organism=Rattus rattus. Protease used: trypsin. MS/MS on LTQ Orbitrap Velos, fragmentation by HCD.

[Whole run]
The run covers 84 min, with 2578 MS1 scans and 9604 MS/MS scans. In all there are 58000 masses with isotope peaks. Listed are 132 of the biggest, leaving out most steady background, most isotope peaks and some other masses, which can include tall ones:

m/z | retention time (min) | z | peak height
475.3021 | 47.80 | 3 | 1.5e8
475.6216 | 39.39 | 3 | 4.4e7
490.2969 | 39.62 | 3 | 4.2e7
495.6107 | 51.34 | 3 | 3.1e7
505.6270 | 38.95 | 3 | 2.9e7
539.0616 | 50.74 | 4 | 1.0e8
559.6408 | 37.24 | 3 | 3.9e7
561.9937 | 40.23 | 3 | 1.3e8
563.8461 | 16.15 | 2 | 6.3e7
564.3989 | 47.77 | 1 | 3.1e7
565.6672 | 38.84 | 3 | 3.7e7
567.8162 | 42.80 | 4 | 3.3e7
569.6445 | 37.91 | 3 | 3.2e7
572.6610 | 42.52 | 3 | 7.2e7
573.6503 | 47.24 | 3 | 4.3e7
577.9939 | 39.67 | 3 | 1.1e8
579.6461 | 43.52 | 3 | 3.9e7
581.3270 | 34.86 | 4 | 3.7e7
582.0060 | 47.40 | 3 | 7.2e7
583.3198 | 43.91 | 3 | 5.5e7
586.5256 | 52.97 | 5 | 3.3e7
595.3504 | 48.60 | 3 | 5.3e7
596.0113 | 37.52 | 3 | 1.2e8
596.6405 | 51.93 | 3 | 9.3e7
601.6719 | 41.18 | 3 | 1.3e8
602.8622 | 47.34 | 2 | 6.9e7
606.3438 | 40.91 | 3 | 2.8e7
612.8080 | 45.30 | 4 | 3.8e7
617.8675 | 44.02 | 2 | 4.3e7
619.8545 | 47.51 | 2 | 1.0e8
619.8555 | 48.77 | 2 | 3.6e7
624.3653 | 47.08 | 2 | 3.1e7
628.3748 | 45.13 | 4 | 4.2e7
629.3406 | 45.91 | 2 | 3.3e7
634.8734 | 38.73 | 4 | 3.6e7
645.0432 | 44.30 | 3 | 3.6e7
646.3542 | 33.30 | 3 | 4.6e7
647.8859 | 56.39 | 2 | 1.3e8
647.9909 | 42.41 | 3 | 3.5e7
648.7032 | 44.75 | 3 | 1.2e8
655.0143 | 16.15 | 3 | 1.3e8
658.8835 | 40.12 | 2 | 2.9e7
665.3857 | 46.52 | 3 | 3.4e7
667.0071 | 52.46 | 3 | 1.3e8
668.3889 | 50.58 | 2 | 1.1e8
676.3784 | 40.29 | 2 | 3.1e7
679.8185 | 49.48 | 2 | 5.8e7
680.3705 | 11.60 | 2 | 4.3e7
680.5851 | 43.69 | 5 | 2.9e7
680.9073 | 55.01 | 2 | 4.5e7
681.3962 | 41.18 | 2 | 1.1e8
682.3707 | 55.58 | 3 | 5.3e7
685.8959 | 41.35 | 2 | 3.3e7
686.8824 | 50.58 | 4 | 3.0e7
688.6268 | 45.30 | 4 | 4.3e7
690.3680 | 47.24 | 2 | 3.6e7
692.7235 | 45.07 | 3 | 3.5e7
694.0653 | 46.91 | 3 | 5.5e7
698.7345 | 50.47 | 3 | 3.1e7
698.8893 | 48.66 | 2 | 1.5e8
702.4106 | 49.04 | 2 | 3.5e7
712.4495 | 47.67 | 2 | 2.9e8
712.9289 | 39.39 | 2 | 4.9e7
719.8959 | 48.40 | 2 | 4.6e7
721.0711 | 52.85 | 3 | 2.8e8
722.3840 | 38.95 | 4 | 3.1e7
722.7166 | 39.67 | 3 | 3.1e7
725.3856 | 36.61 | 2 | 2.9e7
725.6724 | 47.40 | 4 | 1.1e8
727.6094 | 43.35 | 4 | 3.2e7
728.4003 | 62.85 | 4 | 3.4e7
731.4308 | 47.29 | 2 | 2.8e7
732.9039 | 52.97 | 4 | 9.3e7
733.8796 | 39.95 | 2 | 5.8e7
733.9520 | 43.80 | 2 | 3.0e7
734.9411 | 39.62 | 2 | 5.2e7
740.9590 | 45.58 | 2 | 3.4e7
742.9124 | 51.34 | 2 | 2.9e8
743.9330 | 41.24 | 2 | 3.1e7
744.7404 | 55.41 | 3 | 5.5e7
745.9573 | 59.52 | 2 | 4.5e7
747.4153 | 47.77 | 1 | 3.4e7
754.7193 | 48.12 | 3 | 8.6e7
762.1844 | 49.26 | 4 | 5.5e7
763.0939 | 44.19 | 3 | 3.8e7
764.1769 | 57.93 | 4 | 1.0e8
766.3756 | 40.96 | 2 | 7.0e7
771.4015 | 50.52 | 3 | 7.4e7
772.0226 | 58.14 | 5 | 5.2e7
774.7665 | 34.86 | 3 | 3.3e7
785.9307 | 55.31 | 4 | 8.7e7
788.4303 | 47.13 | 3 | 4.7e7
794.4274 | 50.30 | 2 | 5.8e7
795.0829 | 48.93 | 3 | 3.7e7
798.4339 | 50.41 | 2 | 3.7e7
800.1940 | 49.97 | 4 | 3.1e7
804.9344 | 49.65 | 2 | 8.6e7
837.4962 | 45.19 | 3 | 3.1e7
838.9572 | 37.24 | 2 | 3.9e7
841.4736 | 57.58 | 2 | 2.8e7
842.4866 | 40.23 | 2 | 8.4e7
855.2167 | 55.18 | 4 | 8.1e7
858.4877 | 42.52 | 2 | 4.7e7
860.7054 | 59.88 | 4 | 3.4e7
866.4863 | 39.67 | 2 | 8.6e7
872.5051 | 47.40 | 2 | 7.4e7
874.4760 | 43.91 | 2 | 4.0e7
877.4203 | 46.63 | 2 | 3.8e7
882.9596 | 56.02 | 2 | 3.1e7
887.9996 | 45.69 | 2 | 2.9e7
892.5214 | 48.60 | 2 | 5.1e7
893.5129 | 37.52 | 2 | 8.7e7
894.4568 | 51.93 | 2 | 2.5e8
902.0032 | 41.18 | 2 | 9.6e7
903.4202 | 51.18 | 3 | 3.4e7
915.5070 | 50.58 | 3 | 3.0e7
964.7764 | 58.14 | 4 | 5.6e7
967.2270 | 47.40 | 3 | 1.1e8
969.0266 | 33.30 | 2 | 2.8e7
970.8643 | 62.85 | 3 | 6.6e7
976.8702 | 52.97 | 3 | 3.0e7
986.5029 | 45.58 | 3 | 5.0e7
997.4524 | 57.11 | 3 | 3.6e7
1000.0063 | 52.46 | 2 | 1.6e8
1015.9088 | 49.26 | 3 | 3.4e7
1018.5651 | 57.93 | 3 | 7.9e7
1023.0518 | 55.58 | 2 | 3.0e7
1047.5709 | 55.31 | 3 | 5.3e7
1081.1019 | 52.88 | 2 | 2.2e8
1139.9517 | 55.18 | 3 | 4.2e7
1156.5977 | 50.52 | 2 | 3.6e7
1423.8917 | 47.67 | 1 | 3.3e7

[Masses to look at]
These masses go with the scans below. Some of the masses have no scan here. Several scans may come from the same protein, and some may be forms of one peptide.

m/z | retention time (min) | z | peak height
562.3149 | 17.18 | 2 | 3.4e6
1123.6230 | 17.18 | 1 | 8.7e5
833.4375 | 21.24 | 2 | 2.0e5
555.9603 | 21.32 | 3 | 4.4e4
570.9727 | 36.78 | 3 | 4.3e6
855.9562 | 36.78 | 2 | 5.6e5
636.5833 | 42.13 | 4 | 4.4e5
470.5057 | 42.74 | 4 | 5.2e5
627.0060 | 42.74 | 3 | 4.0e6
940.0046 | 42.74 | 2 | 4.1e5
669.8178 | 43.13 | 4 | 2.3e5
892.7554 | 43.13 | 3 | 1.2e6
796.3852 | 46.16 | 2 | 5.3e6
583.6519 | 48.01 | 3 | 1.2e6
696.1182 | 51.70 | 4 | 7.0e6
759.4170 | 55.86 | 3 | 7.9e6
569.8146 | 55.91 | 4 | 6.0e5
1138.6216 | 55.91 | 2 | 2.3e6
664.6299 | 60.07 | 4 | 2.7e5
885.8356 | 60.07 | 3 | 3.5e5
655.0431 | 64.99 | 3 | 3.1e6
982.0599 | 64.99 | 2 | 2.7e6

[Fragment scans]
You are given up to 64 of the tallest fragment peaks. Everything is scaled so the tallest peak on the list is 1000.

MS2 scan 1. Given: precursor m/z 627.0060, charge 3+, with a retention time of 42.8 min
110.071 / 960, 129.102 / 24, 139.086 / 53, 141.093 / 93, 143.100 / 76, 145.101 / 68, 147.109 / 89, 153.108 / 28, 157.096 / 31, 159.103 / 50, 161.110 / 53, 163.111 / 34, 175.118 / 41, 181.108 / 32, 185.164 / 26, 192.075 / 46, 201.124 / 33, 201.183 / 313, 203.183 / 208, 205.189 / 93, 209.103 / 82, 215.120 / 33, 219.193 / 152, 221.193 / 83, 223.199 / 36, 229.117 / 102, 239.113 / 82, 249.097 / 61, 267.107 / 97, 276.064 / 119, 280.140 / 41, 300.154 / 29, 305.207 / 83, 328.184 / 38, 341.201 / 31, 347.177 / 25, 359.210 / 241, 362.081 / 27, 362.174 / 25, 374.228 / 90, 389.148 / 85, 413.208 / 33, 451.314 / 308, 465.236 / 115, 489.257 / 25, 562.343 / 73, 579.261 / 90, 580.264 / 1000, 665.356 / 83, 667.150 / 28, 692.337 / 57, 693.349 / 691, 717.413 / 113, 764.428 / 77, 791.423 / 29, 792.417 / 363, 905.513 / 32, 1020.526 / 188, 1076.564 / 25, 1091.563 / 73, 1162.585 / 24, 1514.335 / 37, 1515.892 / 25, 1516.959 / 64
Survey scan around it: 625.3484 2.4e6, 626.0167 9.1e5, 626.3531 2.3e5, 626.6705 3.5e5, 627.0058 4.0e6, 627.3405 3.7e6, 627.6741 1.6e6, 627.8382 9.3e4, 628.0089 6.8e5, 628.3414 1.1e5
Shortlist:
- [+304.2054]-C[+57.0215]DLVLDAAHEK[+304.2054] (90%)
Peak assignments:
- imm H, 110.071
- int. AH-CO, 181.108
- int. DL-CO, 201.124
- int. AH, 209.103
- int. DL, 229.117
- int. HE-CO, 239.113
- int. HE-H2O, 249.097
- int. HE, 267.107
- int. AAH, 280.140
- int. LDA, 300.154
- cleaved tag, 305.207
- int. DLV, 328.184
- y3(2+), 359.210
- y1, 451.314
- b1, 465.236
- y2-H2O, 562.343
- b2, 580.264
- a3, 665.356
- b3, 693.349
- y3, 717.413
- a4, 764.428
- b4, 792.417
- b6, 1020.526
- b7, 1091.563

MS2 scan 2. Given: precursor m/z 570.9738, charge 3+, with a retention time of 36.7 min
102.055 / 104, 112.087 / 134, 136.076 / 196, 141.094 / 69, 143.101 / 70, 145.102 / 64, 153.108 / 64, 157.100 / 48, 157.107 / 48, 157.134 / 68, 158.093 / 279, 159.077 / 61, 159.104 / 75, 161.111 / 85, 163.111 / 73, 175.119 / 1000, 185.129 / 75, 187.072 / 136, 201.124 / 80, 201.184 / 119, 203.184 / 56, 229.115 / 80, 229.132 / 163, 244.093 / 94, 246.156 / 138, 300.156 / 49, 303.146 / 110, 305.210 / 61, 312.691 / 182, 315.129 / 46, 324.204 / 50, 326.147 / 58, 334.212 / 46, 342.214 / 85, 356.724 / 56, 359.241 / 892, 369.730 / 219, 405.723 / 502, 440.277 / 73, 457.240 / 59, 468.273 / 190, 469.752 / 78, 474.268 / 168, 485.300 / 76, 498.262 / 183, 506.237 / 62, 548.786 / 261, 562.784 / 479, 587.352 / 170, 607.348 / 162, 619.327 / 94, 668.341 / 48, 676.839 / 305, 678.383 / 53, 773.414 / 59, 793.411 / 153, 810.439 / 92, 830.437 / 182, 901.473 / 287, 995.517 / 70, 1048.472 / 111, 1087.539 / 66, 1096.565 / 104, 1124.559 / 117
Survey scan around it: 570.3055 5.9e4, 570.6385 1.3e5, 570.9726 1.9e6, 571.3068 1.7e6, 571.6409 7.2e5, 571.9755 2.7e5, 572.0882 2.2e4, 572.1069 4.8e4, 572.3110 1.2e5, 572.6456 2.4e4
Shortlist:
- [+304.2054]-YRADAGGELDLAR (99%)
Peak assignments:
- imm E, 102.055
- imm R-NH3, 112.087
- imm Y, 136.076
- y1-H2O, 157.107
- int. LA-CO, 157.134
- y1-NH3, 158.093
- int. AD-CO, 159.077
- y1, 175.119
- int. LA, 185.129
- int. AD, 187.072
- int. LD-CO, 201.124
- int. LD, 229.115
- y2-NH3, 229.132
- int. DAG, 244.093
- y2, 246.156
- int. GEL, 300.156
- cleaved tag, 305.210
- b2(2+), 312.691
- int. ADAG, 315.129
- y3-NH3, 342.214
- y3, 359.241
- b4(2+), 405.723
- a1, 440.277
- y4-NH3, 457.240
- b1, 468.273
- b6(2+), 469.752
- y4, 474.268
- b7(2+), 498.262
- b8(2+), 562.784
- y5, 587.352
- b2-NH3, 607.348
- b9(2+), 619.327
- b10(2+), 676.839
- b3-NH3, 678.383
- y7, 773.414
- b4-NH3, 793.411
- b4, 810.439
- y8, 830.437
- y9, 901.473
- b7, 995.517
- y11, 1087.539
- a8, 1096.565
- b8, 1124.559

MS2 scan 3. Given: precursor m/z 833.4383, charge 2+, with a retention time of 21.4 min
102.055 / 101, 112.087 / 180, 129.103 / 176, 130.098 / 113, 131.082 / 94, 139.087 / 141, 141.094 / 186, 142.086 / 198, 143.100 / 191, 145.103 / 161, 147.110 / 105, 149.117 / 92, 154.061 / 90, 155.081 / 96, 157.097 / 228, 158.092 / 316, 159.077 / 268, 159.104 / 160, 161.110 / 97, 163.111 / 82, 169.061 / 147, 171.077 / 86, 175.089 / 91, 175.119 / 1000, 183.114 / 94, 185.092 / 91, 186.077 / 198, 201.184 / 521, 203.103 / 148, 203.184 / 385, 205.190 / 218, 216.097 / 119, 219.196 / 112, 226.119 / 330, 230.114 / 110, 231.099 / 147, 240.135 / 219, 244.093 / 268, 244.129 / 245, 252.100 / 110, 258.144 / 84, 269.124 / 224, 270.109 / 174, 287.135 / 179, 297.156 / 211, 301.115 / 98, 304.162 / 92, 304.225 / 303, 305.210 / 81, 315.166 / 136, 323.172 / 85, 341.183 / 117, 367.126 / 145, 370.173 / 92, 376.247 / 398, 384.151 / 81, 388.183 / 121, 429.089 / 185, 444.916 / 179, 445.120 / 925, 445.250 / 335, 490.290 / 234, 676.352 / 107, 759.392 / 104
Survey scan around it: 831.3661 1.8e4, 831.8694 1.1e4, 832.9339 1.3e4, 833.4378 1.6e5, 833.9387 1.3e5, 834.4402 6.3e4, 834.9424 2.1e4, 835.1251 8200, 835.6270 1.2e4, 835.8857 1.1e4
Shortlist:
- [+304.2054]-ANEGTVGVSAATER (90%)
Peak assignments:
- imm E, 102.055
- imm R-NH3, 112.087
- y1-NH3, 158.092
- y1, 175.119
- int. GVS-H2O, 226.119
- int. SAA, 230.114
- int. GTV-H2O, 240.135
- int. GVS, 244.129
- int. GTV, 258.144
- y2-NH3, 287.135
- int. NEG, 301.115
- y2, 304.162
- cleaved tag, 305.210
- int. GTVG, 315.166
- b1, 376.247
- y3-NH3, 388.183
- y9(2+), 445.250
- b2, 490.290
- b4, 676.352
- b5-H2O, 759.392

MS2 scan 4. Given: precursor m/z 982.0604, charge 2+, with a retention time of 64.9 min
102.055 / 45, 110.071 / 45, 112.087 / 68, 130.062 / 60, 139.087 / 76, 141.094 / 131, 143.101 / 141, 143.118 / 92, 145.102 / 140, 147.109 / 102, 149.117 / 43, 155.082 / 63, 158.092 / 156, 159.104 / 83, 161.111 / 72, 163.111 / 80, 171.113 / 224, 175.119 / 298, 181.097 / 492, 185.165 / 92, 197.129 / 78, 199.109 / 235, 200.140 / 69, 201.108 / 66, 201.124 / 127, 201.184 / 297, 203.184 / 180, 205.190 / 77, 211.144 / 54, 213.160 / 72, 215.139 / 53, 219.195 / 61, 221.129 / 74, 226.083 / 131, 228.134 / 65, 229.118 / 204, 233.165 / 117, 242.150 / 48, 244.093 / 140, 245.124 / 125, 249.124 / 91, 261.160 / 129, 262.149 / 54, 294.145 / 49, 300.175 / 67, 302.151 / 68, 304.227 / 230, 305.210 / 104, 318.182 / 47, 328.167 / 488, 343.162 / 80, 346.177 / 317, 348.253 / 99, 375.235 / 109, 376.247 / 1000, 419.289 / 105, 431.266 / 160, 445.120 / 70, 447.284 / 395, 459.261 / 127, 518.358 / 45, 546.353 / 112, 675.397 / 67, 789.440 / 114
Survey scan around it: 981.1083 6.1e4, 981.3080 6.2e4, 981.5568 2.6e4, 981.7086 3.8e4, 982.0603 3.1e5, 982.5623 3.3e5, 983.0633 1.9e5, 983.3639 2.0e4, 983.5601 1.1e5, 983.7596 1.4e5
Shortlist:
- [+304.2054]-AAVENLPTFLVELSR (99%)
Peak assignments:
- imm E, 102.055
- imm R-NH3, 112.087
- y1-NH3, 158.092
- y1, 175.119
- y2-NH3, 245.124
- y2, 262.149
- cleaved tag, 305.210
- int. PTF-H2O, 328.167
- int. VEN, 343.162
- int. PTF, 346.177
- a1, 348.253
- y3, 375.235
- b1, 376.247
- a2, 419.289
- b2, 447.284
- int. LPTF, 459.261
- a3, 518.358
- b3, 546.353
- b4, 675.397
- b5, 789.440

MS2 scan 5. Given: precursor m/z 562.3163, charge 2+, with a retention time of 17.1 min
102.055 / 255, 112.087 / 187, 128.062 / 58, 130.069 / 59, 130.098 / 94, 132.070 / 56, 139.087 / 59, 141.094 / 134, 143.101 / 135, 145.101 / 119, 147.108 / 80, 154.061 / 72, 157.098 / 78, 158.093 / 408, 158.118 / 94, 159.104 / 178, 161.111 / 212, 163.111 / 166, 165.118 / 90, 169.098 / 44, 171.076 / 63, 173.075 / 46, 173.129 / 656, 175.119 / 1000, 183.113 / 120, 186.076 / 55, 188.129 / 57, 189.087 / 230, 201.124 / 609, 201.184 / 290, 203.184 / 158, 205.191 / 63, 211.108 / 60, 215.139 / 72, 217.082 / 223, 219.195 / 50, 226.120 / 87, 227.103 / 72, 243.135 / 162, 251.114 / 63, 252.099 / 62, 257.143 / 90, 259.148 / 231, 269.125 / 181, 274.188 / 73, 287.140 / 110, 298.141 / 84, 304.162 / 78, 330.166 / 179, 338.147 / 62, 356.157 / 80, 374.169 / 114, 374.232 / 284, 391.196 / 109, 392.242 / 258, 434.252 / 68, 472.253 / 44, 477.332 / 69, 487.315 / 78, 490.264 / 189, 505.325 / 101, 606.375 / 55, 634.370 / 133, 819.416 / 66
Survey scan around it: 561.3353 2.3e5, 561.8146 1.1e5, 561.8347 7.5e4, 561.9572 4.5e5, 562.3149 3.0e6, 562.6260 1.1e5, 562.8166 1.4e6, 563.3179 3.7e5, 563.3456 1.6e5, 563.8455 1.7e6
Shortlist:
- [+304.2054]-SLEVSER (99%)
Peak assignments:
- imm E, 102.055
- imm R-NH3, 112.087
- y1-NH3, 158.093
- y1, 175.119
- y2-NH3, 287.140
- y2, 304.162
- y3-NH3, 374.169
- y3, 391.196
- b1, 392.242
- y4-H2O, 472.253
- a2, 477.332
- b2-H2O, 487.315
- y4, 490.264
- b2, 505.325
- a3, 606.375
- b3, 634.370

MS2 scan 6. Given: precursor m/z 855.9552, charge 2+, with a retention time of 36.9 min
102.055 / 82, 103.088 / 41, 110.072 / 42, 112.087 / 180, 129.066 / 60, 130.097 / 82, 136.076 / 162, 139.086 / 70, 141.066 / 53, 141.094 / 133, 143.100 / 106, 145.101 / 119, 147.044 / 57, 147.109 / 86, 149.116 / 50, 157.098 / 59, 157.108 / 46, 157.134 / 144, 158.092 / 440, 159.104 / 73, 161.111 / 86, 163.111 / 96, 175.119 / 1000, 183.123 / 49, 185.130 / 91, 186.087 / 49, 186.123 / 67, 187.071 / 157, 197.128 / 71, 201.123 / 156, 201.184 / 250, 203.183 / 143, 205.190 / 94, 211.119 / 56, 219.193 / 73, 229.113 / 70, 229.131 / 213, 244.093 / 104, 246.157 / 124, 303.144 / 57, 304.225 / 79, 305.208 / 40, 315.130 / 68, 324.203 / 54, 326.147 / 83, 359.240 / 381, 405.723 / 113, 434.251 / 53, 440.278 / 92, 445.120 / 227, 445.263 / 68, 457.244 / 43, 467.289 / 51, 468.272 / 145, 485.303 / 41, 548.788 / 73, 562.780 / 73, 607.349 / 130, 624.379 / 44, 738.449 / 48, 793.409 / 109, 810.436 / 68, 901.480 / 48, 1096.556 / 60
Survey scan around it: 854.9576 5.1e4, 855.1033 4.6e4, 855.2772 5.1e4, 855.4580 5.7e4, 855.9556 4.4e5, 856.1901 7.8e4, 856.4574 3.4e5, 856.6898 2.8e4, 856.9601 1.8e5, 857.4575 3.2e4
Same neutral mass as scan 2, at another charge and at about the same time. Recurring here: scan 2's b1, b4, b8(2+), y1, y2, y3 and y9.
Shortlist:
- [+304.2054]-YRADAGGELDLAR (99%)
Peak assignments:
- imm E, 102.055
- imm R-NH3, 112.087
- int. AG, 129.066
- imm Y, 136.076
- y1-H2O, 157.108
- int. LA-CO, 157.134
- y1-NH3, 158.092
- y1, 175.119
- int. LA, 185.130
- int. AGG, 186.087
- int. AD, 187.071
- y2-NH3, 229.131
- int. DAG, 244.093
- y2, 246.157
- cleaved tag, 305.208
- int. ADAG, 315.130
- y3, 359.240
- a1, 440.278
- y4-NH3, 457.244
- b1, 468.272
- b8(2+), 562.780
- b2-NH3, 607.349
- b2, 624.379
- b4-NH3, 793.409
- b4, 810.436
- y9, 901.480

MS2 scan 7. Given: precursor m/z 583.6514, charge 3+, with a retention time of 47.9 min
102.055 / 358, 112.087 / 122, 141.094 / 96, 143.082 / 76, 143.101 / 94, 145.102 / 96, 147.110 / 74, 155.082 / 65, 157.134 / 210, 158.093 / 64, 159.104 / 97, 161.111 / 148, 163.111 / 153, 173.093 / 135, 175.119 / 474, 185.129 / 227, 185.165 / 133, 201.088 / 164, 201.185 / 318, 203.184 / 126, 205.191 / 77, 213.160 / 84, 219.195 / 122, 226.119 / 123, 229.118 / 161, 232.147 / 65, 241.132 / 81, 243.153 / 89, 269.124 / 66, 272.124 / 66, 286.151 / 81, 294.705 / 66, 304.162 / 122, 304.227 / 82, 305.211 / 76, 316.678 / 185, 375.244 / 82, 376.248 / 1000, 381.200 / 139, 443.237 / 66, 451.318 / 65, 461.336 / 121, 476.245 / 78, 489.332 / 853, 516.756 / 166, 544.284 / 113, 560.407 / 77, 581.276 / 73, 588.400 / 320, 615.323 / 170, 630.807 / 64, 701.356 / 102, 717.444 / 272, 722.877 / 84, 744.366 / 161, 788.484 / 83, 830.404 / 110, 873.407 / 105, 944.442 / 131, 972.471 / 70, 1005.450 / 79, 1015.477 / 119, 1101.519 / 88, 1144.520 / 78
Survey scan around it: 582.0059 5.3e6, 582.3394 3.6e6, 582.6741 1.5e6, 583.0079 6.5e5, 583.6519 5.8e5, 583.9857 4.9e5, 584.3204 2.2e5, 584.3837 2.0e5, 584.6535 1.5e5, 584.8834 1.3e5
Shortlist:
- [+304.2054]-ALVEAAEEATRER (99%)
Peak assignments:
- imm E, 102.055
- imm R-NH3, 112.087
- int. AA, 143.082
- int. AT-H2O, 155.082
- y1-NH3, 158.093
- int. AT, 173.093
- y1, 175.119
- int. LV-CO, 185.165
- int. EA, 201.088
- int. LV, 213.160
- int. VE, 229.118
- int. EAA, 272.124
- y2-H2O, 286.151
- y2, 304.162
- cleaved tag, 305.211
- y5(2+), 316.678
- b1, 376.248
- y6(2+), 381.200
- y3-NH3, 443.237
- a2, 461.336
- b2, 489.332
- y9(2+), 516.756
- y4-NH3, 544.284
- a3, 560.407
- y10(2+), 581.276
- b3, 588.400
- y5-NH3, 615.323
- y11(2+), 630.807
- b4, 717.444
- y6-NH3, 744.366
- b5, 788.484
- y7-NH3, 873.407
- y8-NH3, 944.442
- y9-NH3, 1015.477
- y10-NH3, 1144.520

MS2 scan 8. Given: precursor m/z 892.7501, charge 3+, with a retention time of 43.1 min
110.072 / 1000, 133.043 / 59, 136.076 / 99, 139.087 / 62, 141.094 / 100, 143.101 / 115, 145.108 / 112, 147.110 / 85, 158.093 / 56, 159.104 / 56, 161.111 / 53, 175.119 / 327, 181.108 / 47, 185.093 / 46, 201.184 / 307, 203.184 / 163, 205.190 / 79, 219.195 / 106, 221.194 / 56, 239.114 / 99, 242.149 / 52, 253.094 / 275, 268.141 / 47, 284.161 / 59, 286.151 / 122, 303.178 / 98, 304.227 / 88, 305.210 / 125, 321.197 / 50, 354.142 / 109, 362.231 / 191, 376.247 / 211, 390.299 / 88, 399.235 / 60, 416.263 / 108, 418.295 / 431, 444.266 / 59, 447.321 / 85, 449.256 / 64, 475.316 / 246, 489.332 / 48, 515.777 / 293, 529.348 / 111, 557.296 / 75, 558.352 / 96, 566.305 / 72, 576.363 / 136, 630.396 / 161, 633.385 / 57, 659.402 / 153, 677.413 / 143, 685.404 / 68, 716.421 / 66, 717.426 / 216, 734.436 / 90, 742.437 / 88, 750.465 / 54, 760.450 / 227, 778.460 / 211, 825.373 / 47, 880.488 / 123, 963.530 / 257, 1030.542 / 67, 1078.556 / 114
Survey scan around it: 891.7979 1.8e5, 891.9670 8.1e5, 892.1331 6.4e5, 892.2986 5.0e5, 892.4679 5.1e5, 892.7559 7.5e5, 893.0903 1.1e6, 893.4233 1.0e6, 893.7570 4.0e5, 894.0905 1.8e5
Shortlist:
- [+304.2054]-LGTTTHDTC[+57.0215]NEDM[+15.9949]YSTLLQR (99%)
Peak assignments:
- imm H, 110.072
- imm C(cam), 133.043
- imm Y, 136.076
- y1-NH3, 158.093
- y1, 175.119
- int. TH, 239.114
- int. LQ, 242.149
- int. HD, 253.094
- y2-NH3, 286.151
- y2, 303.178
- cleaved tag, 305.210
- int. THD, 354.142
- a1, 390.299
- y3-NH3, 399.235
- y3, 416.263
- b1, 418.295
- a2, 447.321
- b6-H2O(2+), 449.256
- b2, 475.316
- b7(2+), 515.777
- y4, 529.348
- b8-H2O(2+), 557.296
- b3-H2O, 558.352
- b8(2+), 566.305
- b3, 576.363
- y5, 630.396
- b4-H2O, 659.402
- b4, 677.413
- y6, 717.426
- a5, 750.465
- b5-H2O, 760.450
- b5, 778.460
- b12(2+), 825.373
- y7, 880.488
- y8-CH4SO, 963.530
- b7, 1030.542
- y9-CH4SO, 1078.556

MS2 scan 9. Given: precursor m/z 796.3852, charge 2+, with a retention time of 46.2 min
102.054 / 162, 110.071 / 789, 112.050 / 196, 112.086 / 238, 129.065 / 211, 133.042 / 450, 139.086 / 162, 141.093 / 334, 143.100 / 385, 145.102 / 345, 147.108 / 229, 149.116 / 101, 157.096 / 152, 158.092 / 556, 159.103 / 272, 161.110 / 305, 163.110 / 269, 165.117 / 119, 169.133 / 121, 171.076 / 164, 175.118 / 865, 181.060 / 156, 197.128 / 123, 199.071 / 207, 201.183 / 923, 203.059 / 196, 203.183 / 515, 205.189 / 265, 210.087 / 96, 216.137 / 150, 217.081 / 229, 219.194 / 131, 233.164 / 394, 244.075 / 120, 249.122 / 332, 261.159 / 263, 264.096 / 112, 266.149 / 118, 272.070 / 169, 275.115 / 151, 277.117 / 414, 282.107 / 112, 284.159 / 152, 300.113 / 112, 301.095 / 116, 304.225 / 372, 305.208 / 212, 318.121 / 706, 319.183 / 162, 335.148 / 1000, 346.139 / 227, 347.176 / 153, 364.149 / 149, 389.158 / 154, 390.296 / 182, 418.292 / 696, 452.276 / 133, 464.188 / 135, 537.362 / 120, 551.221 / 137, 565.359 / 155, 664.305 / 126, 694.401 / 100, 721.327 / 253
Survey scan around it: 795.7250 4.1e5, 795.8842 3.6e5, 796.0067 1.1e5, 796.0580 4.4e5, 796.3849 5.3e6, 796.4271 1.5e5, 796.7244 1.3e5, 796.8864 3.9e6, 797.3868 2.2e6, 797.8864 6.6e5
Shortlist:
- [+304.2054]-LFESM[+15.9949]LSEC[+57.0215]R (99%)
Peak assignments:
- imm E, 102.054
- imm R-NH3, 112.086
- imm C(cam), 133.042
- y1-NH3, 158.092
- y1, 175.118
- cleaved tag, 305.208
- y2-NH3, 318.121
- y2, 335.148
- int. FES-H2O, 346.139
- int. FES, 364.149
- a1, 390.296
- b1, 418.292
- y3, 464.188
- a2, 537.362
- y4, 551.221
- b2, 565.359
- y5, 664.305
- b3, 694.401

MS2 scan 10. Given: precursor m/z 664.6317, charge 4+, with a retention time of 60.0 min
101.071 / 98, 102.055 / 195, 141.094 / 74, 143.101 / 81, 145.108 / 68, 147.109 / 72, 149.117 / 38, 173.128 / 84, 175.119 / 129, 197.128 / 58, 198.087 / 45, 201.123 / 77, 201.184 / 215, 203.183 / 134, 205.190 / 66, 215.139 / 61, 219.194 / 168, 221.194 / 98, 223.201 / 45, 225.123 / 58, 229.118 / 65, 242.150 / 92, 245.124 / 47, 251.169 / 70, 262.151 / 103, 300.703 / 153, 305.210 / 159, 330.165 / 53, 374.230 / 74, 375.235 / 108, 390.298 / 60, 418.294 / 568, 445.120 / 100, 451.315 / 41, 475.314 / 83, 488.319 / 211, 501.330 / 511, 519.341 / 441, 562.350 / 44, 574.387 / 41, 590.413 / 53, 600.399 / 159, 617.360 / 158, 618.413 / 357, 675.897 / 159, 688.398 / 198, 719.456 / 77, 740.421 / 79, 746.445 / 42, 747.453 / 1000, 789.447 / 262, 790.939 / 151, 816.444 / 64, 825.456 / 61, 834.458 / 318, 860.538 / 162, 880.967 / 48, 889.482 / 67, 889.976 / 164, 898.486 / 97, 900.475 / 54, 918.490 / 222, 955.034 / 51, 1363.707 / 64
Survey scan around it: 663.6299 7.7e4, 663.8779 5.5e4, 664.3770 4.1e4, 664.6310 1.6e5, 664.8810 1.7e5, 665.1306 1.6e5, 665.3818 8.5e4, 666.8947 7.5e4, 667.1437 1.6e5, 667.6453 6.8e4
Shortlist:
- [+304.2054]-ITVELQSTEK[+304.2054]ETAELLSR (99%)
Peak assignments:
- imm Q, 101.071
- imm E, 102.055
- int. TV-CO, 173.128
- y1, 175.119
- int. TV, 201.123
- int. VE, 229.118
- int. LQ, 242.150
- y2-NH3, 245.124
- y2, 262.151
- cleaved tag, 305.210
- int. TVE, 330.165
- y3, 375.235
- a1, 390.298
- b1, 418.294
- y4, 488.319
- b2-H2O, 501.330
- b2, 519.341
- int. EK[+304.2054], 562.350
- a3, 590.413
- b3-H2O, 600.399
- y5, 617.360
- b3, 618.413
- y9(2+), 675.897
- y6, 688.398
- a4, 719.456
- y10(2+), 740.421
- b4, 747.453
- y7, 789.447
- y11(2+), 790.939
- y12-H2O(2+), 825.456
- y12(2+), 834.458
- b5, 860.538
- y13-H2O(2+), 889.482
- y13-NH3(2+), 889.976
- y13(2+), 898.486
- y8-H2O, 900.475
- y8, 918.490
- y14(2+), 955.034

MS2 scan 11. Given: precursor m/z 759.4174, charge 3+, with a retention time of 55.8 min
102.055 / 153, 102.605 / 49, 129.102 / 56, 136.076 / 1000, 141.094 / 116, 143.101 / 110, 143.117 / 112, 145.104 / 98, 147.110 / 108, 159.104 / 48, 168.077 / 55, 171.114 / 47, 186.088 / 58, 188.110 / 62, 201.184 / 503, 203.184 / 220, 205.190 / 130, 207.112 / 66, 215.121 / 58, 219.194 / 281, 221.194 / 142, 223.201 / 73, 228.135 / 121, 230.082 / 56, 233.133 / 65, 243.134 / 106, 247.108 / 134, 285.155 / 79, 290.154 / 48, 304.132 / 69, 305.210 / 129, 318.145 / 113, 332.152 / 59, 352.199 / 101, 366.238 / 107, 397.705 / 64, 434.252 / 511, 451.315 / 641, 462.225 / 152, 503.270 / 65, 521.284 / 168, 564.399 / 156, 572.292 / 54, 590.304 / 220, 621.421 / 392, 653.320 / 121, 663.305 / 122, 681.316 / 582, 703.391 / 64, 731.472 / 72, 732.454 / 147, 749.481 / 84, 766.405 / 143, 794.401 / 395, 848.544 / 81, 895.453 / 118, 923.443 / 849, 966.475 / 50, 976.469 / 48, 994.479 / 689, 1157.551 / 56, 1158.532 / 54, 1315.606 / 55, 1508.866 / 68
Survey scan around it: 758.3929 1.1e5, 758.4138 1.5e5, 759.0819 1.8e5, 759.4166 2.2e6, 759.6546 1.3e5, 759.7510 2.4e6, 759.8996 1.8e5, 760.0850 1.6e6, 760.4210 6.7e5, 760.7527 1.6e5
Shortlist:
- [+304.2054]-ESC[+57.0215]LEAYTGIVQGLK[+304.2054] (99%)
Peak assignments:
- imm E, 102.055
- imm Y, 136.076
- int. GI-CO, 143.117
- int. GI, 171.114
- int. QG, 186.088
- int. VQ, 228.135
- int. LE, 243.134
- int. VQG, 285.155
- cleaved tag, 305.210
- b1, 434.252
- y1, 451.315
- b2-H2O, 503.270
- b2, 521.284
- y2, 564.399
- y3, 621.421
- a3, 653.320
- b3-H2O, 663.305
- b3, 681.316
- y4-H2O, 731.472
- y4-NH3, 732.454
- y4, 749.481
- a4, 766.405
- b4, 794.401
- y5, 848.544
- a5, 895.453
- b5, 923.443
- a6, 966.475
- b6-H2O, 976.469
- b6, 994.479
- b7, 1157.551
- b9, 1315.606

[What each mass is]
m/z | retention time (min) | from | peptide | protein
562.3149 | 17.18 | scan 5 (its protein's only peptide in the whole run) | [+304.2054]-SLEVSER | Prkar2b (rests on one peptide)
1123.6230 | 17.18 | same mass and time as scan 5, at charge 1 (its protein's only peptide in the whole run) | [+304.2054]-SLEVSER | Prkar2b (rests on one peptide)
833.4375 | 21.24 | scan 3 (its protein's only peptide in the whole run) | [+304.2054]-ANEGTVGVSAATER | Alpl (rests on one peptide)
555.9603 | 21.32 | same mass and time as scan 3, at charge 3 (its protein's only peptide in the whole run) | [+304.2054]-ANEGTVGVSAATER | Alpl (rests on one peptide)
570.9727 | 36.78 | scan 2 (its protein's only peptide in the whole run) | [+304.2054]-YRADAGGELDLAR | Acot2 (rests on one peptide)
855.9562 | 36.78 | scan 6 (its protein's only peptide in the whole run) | [+304.2054]-YRADAGGELDLAR | Acot2 (rests on one peptide)
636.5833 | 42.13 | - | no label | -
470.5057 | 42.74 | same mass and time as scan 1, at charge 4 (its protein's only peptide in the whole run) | [+304.2054]-C[+57.0215]DLVLDAAHEK[+304.2054] | Atxn2 (rests on one peptide)
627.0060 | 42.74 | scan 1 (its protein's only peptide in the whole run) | [+304.2054]-C[+57.0215]DLVLDAAHEK[+304.2054] | Atxn2 (rests on one peptide)
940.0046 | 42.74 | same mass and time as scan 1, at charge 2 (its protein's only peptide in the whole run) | [+304.2054]-C[+57.0215]DLVLDAAHEK[+304.2054] | Atxn2 (rests on one peptide)
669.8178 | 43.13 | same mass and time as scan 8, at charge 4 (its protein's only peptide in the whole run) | [+304.2054]-LGTTTHDTC[+57.0215]NEDM[+15.9949]YSTLLQR | Fam193a (rests on one peptide)
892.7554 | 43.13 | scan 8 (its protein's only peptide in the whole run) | [+304.2054]-LGTTTHDTC[+57.0215]NEDM[+15.9949]YSTLLQR | Fam193a (rests on one peptide)
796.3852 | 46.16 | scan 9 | [+304.2054]-LFESM[+15.9949]LSEC[+57.0215]R | Srp68
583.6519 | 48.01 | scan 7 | [+304.2054]-ALVEAAEEATRER | Trim56
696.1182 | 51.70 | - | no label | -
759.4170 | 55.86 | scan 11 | [+304.2054]-ESC[+57.0215]LEAYTGIVQGLK[+304.2054] | Kpnb1
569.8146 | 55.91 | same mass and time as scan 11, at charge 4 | [+304.2054]-ESC[+57.0215]LEAYTGIVQGLK[+304.2054] | Kpnb1
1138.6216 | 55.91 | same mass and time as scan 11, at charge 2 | [+304.2054]-ESC[+57.0215]LEAYTGIVQGLK[+304.2054] | Kpnb1
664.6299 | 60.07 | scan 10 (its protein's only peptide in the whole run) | [+304.2054]-ITVELQSTEK[+304.2054]ETAELLSR | Inpp1 (rests on one peptide)
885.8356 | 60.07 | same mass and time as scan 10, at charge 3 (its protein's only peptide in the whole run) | [+304.2054]-ITVELQSTEK[+304.2054]ETAELLSR | Inpp1 (rests on one peptide)
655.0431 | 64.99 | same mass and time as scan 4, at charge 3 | [+304.2054]-AAVENLPTFLVELSR | Kpnb1
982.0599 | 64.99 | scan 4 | [+304.2054]-AAVENLPTFLVELSR | Kpnb1

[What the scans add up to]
- Scans 4 and 11: 2 peptides of Importin subunit beta-1 (Kpnb1, P52296, Rattus norvegicus). These scans cover residues 28-42 and 762-776 of its 875 residues.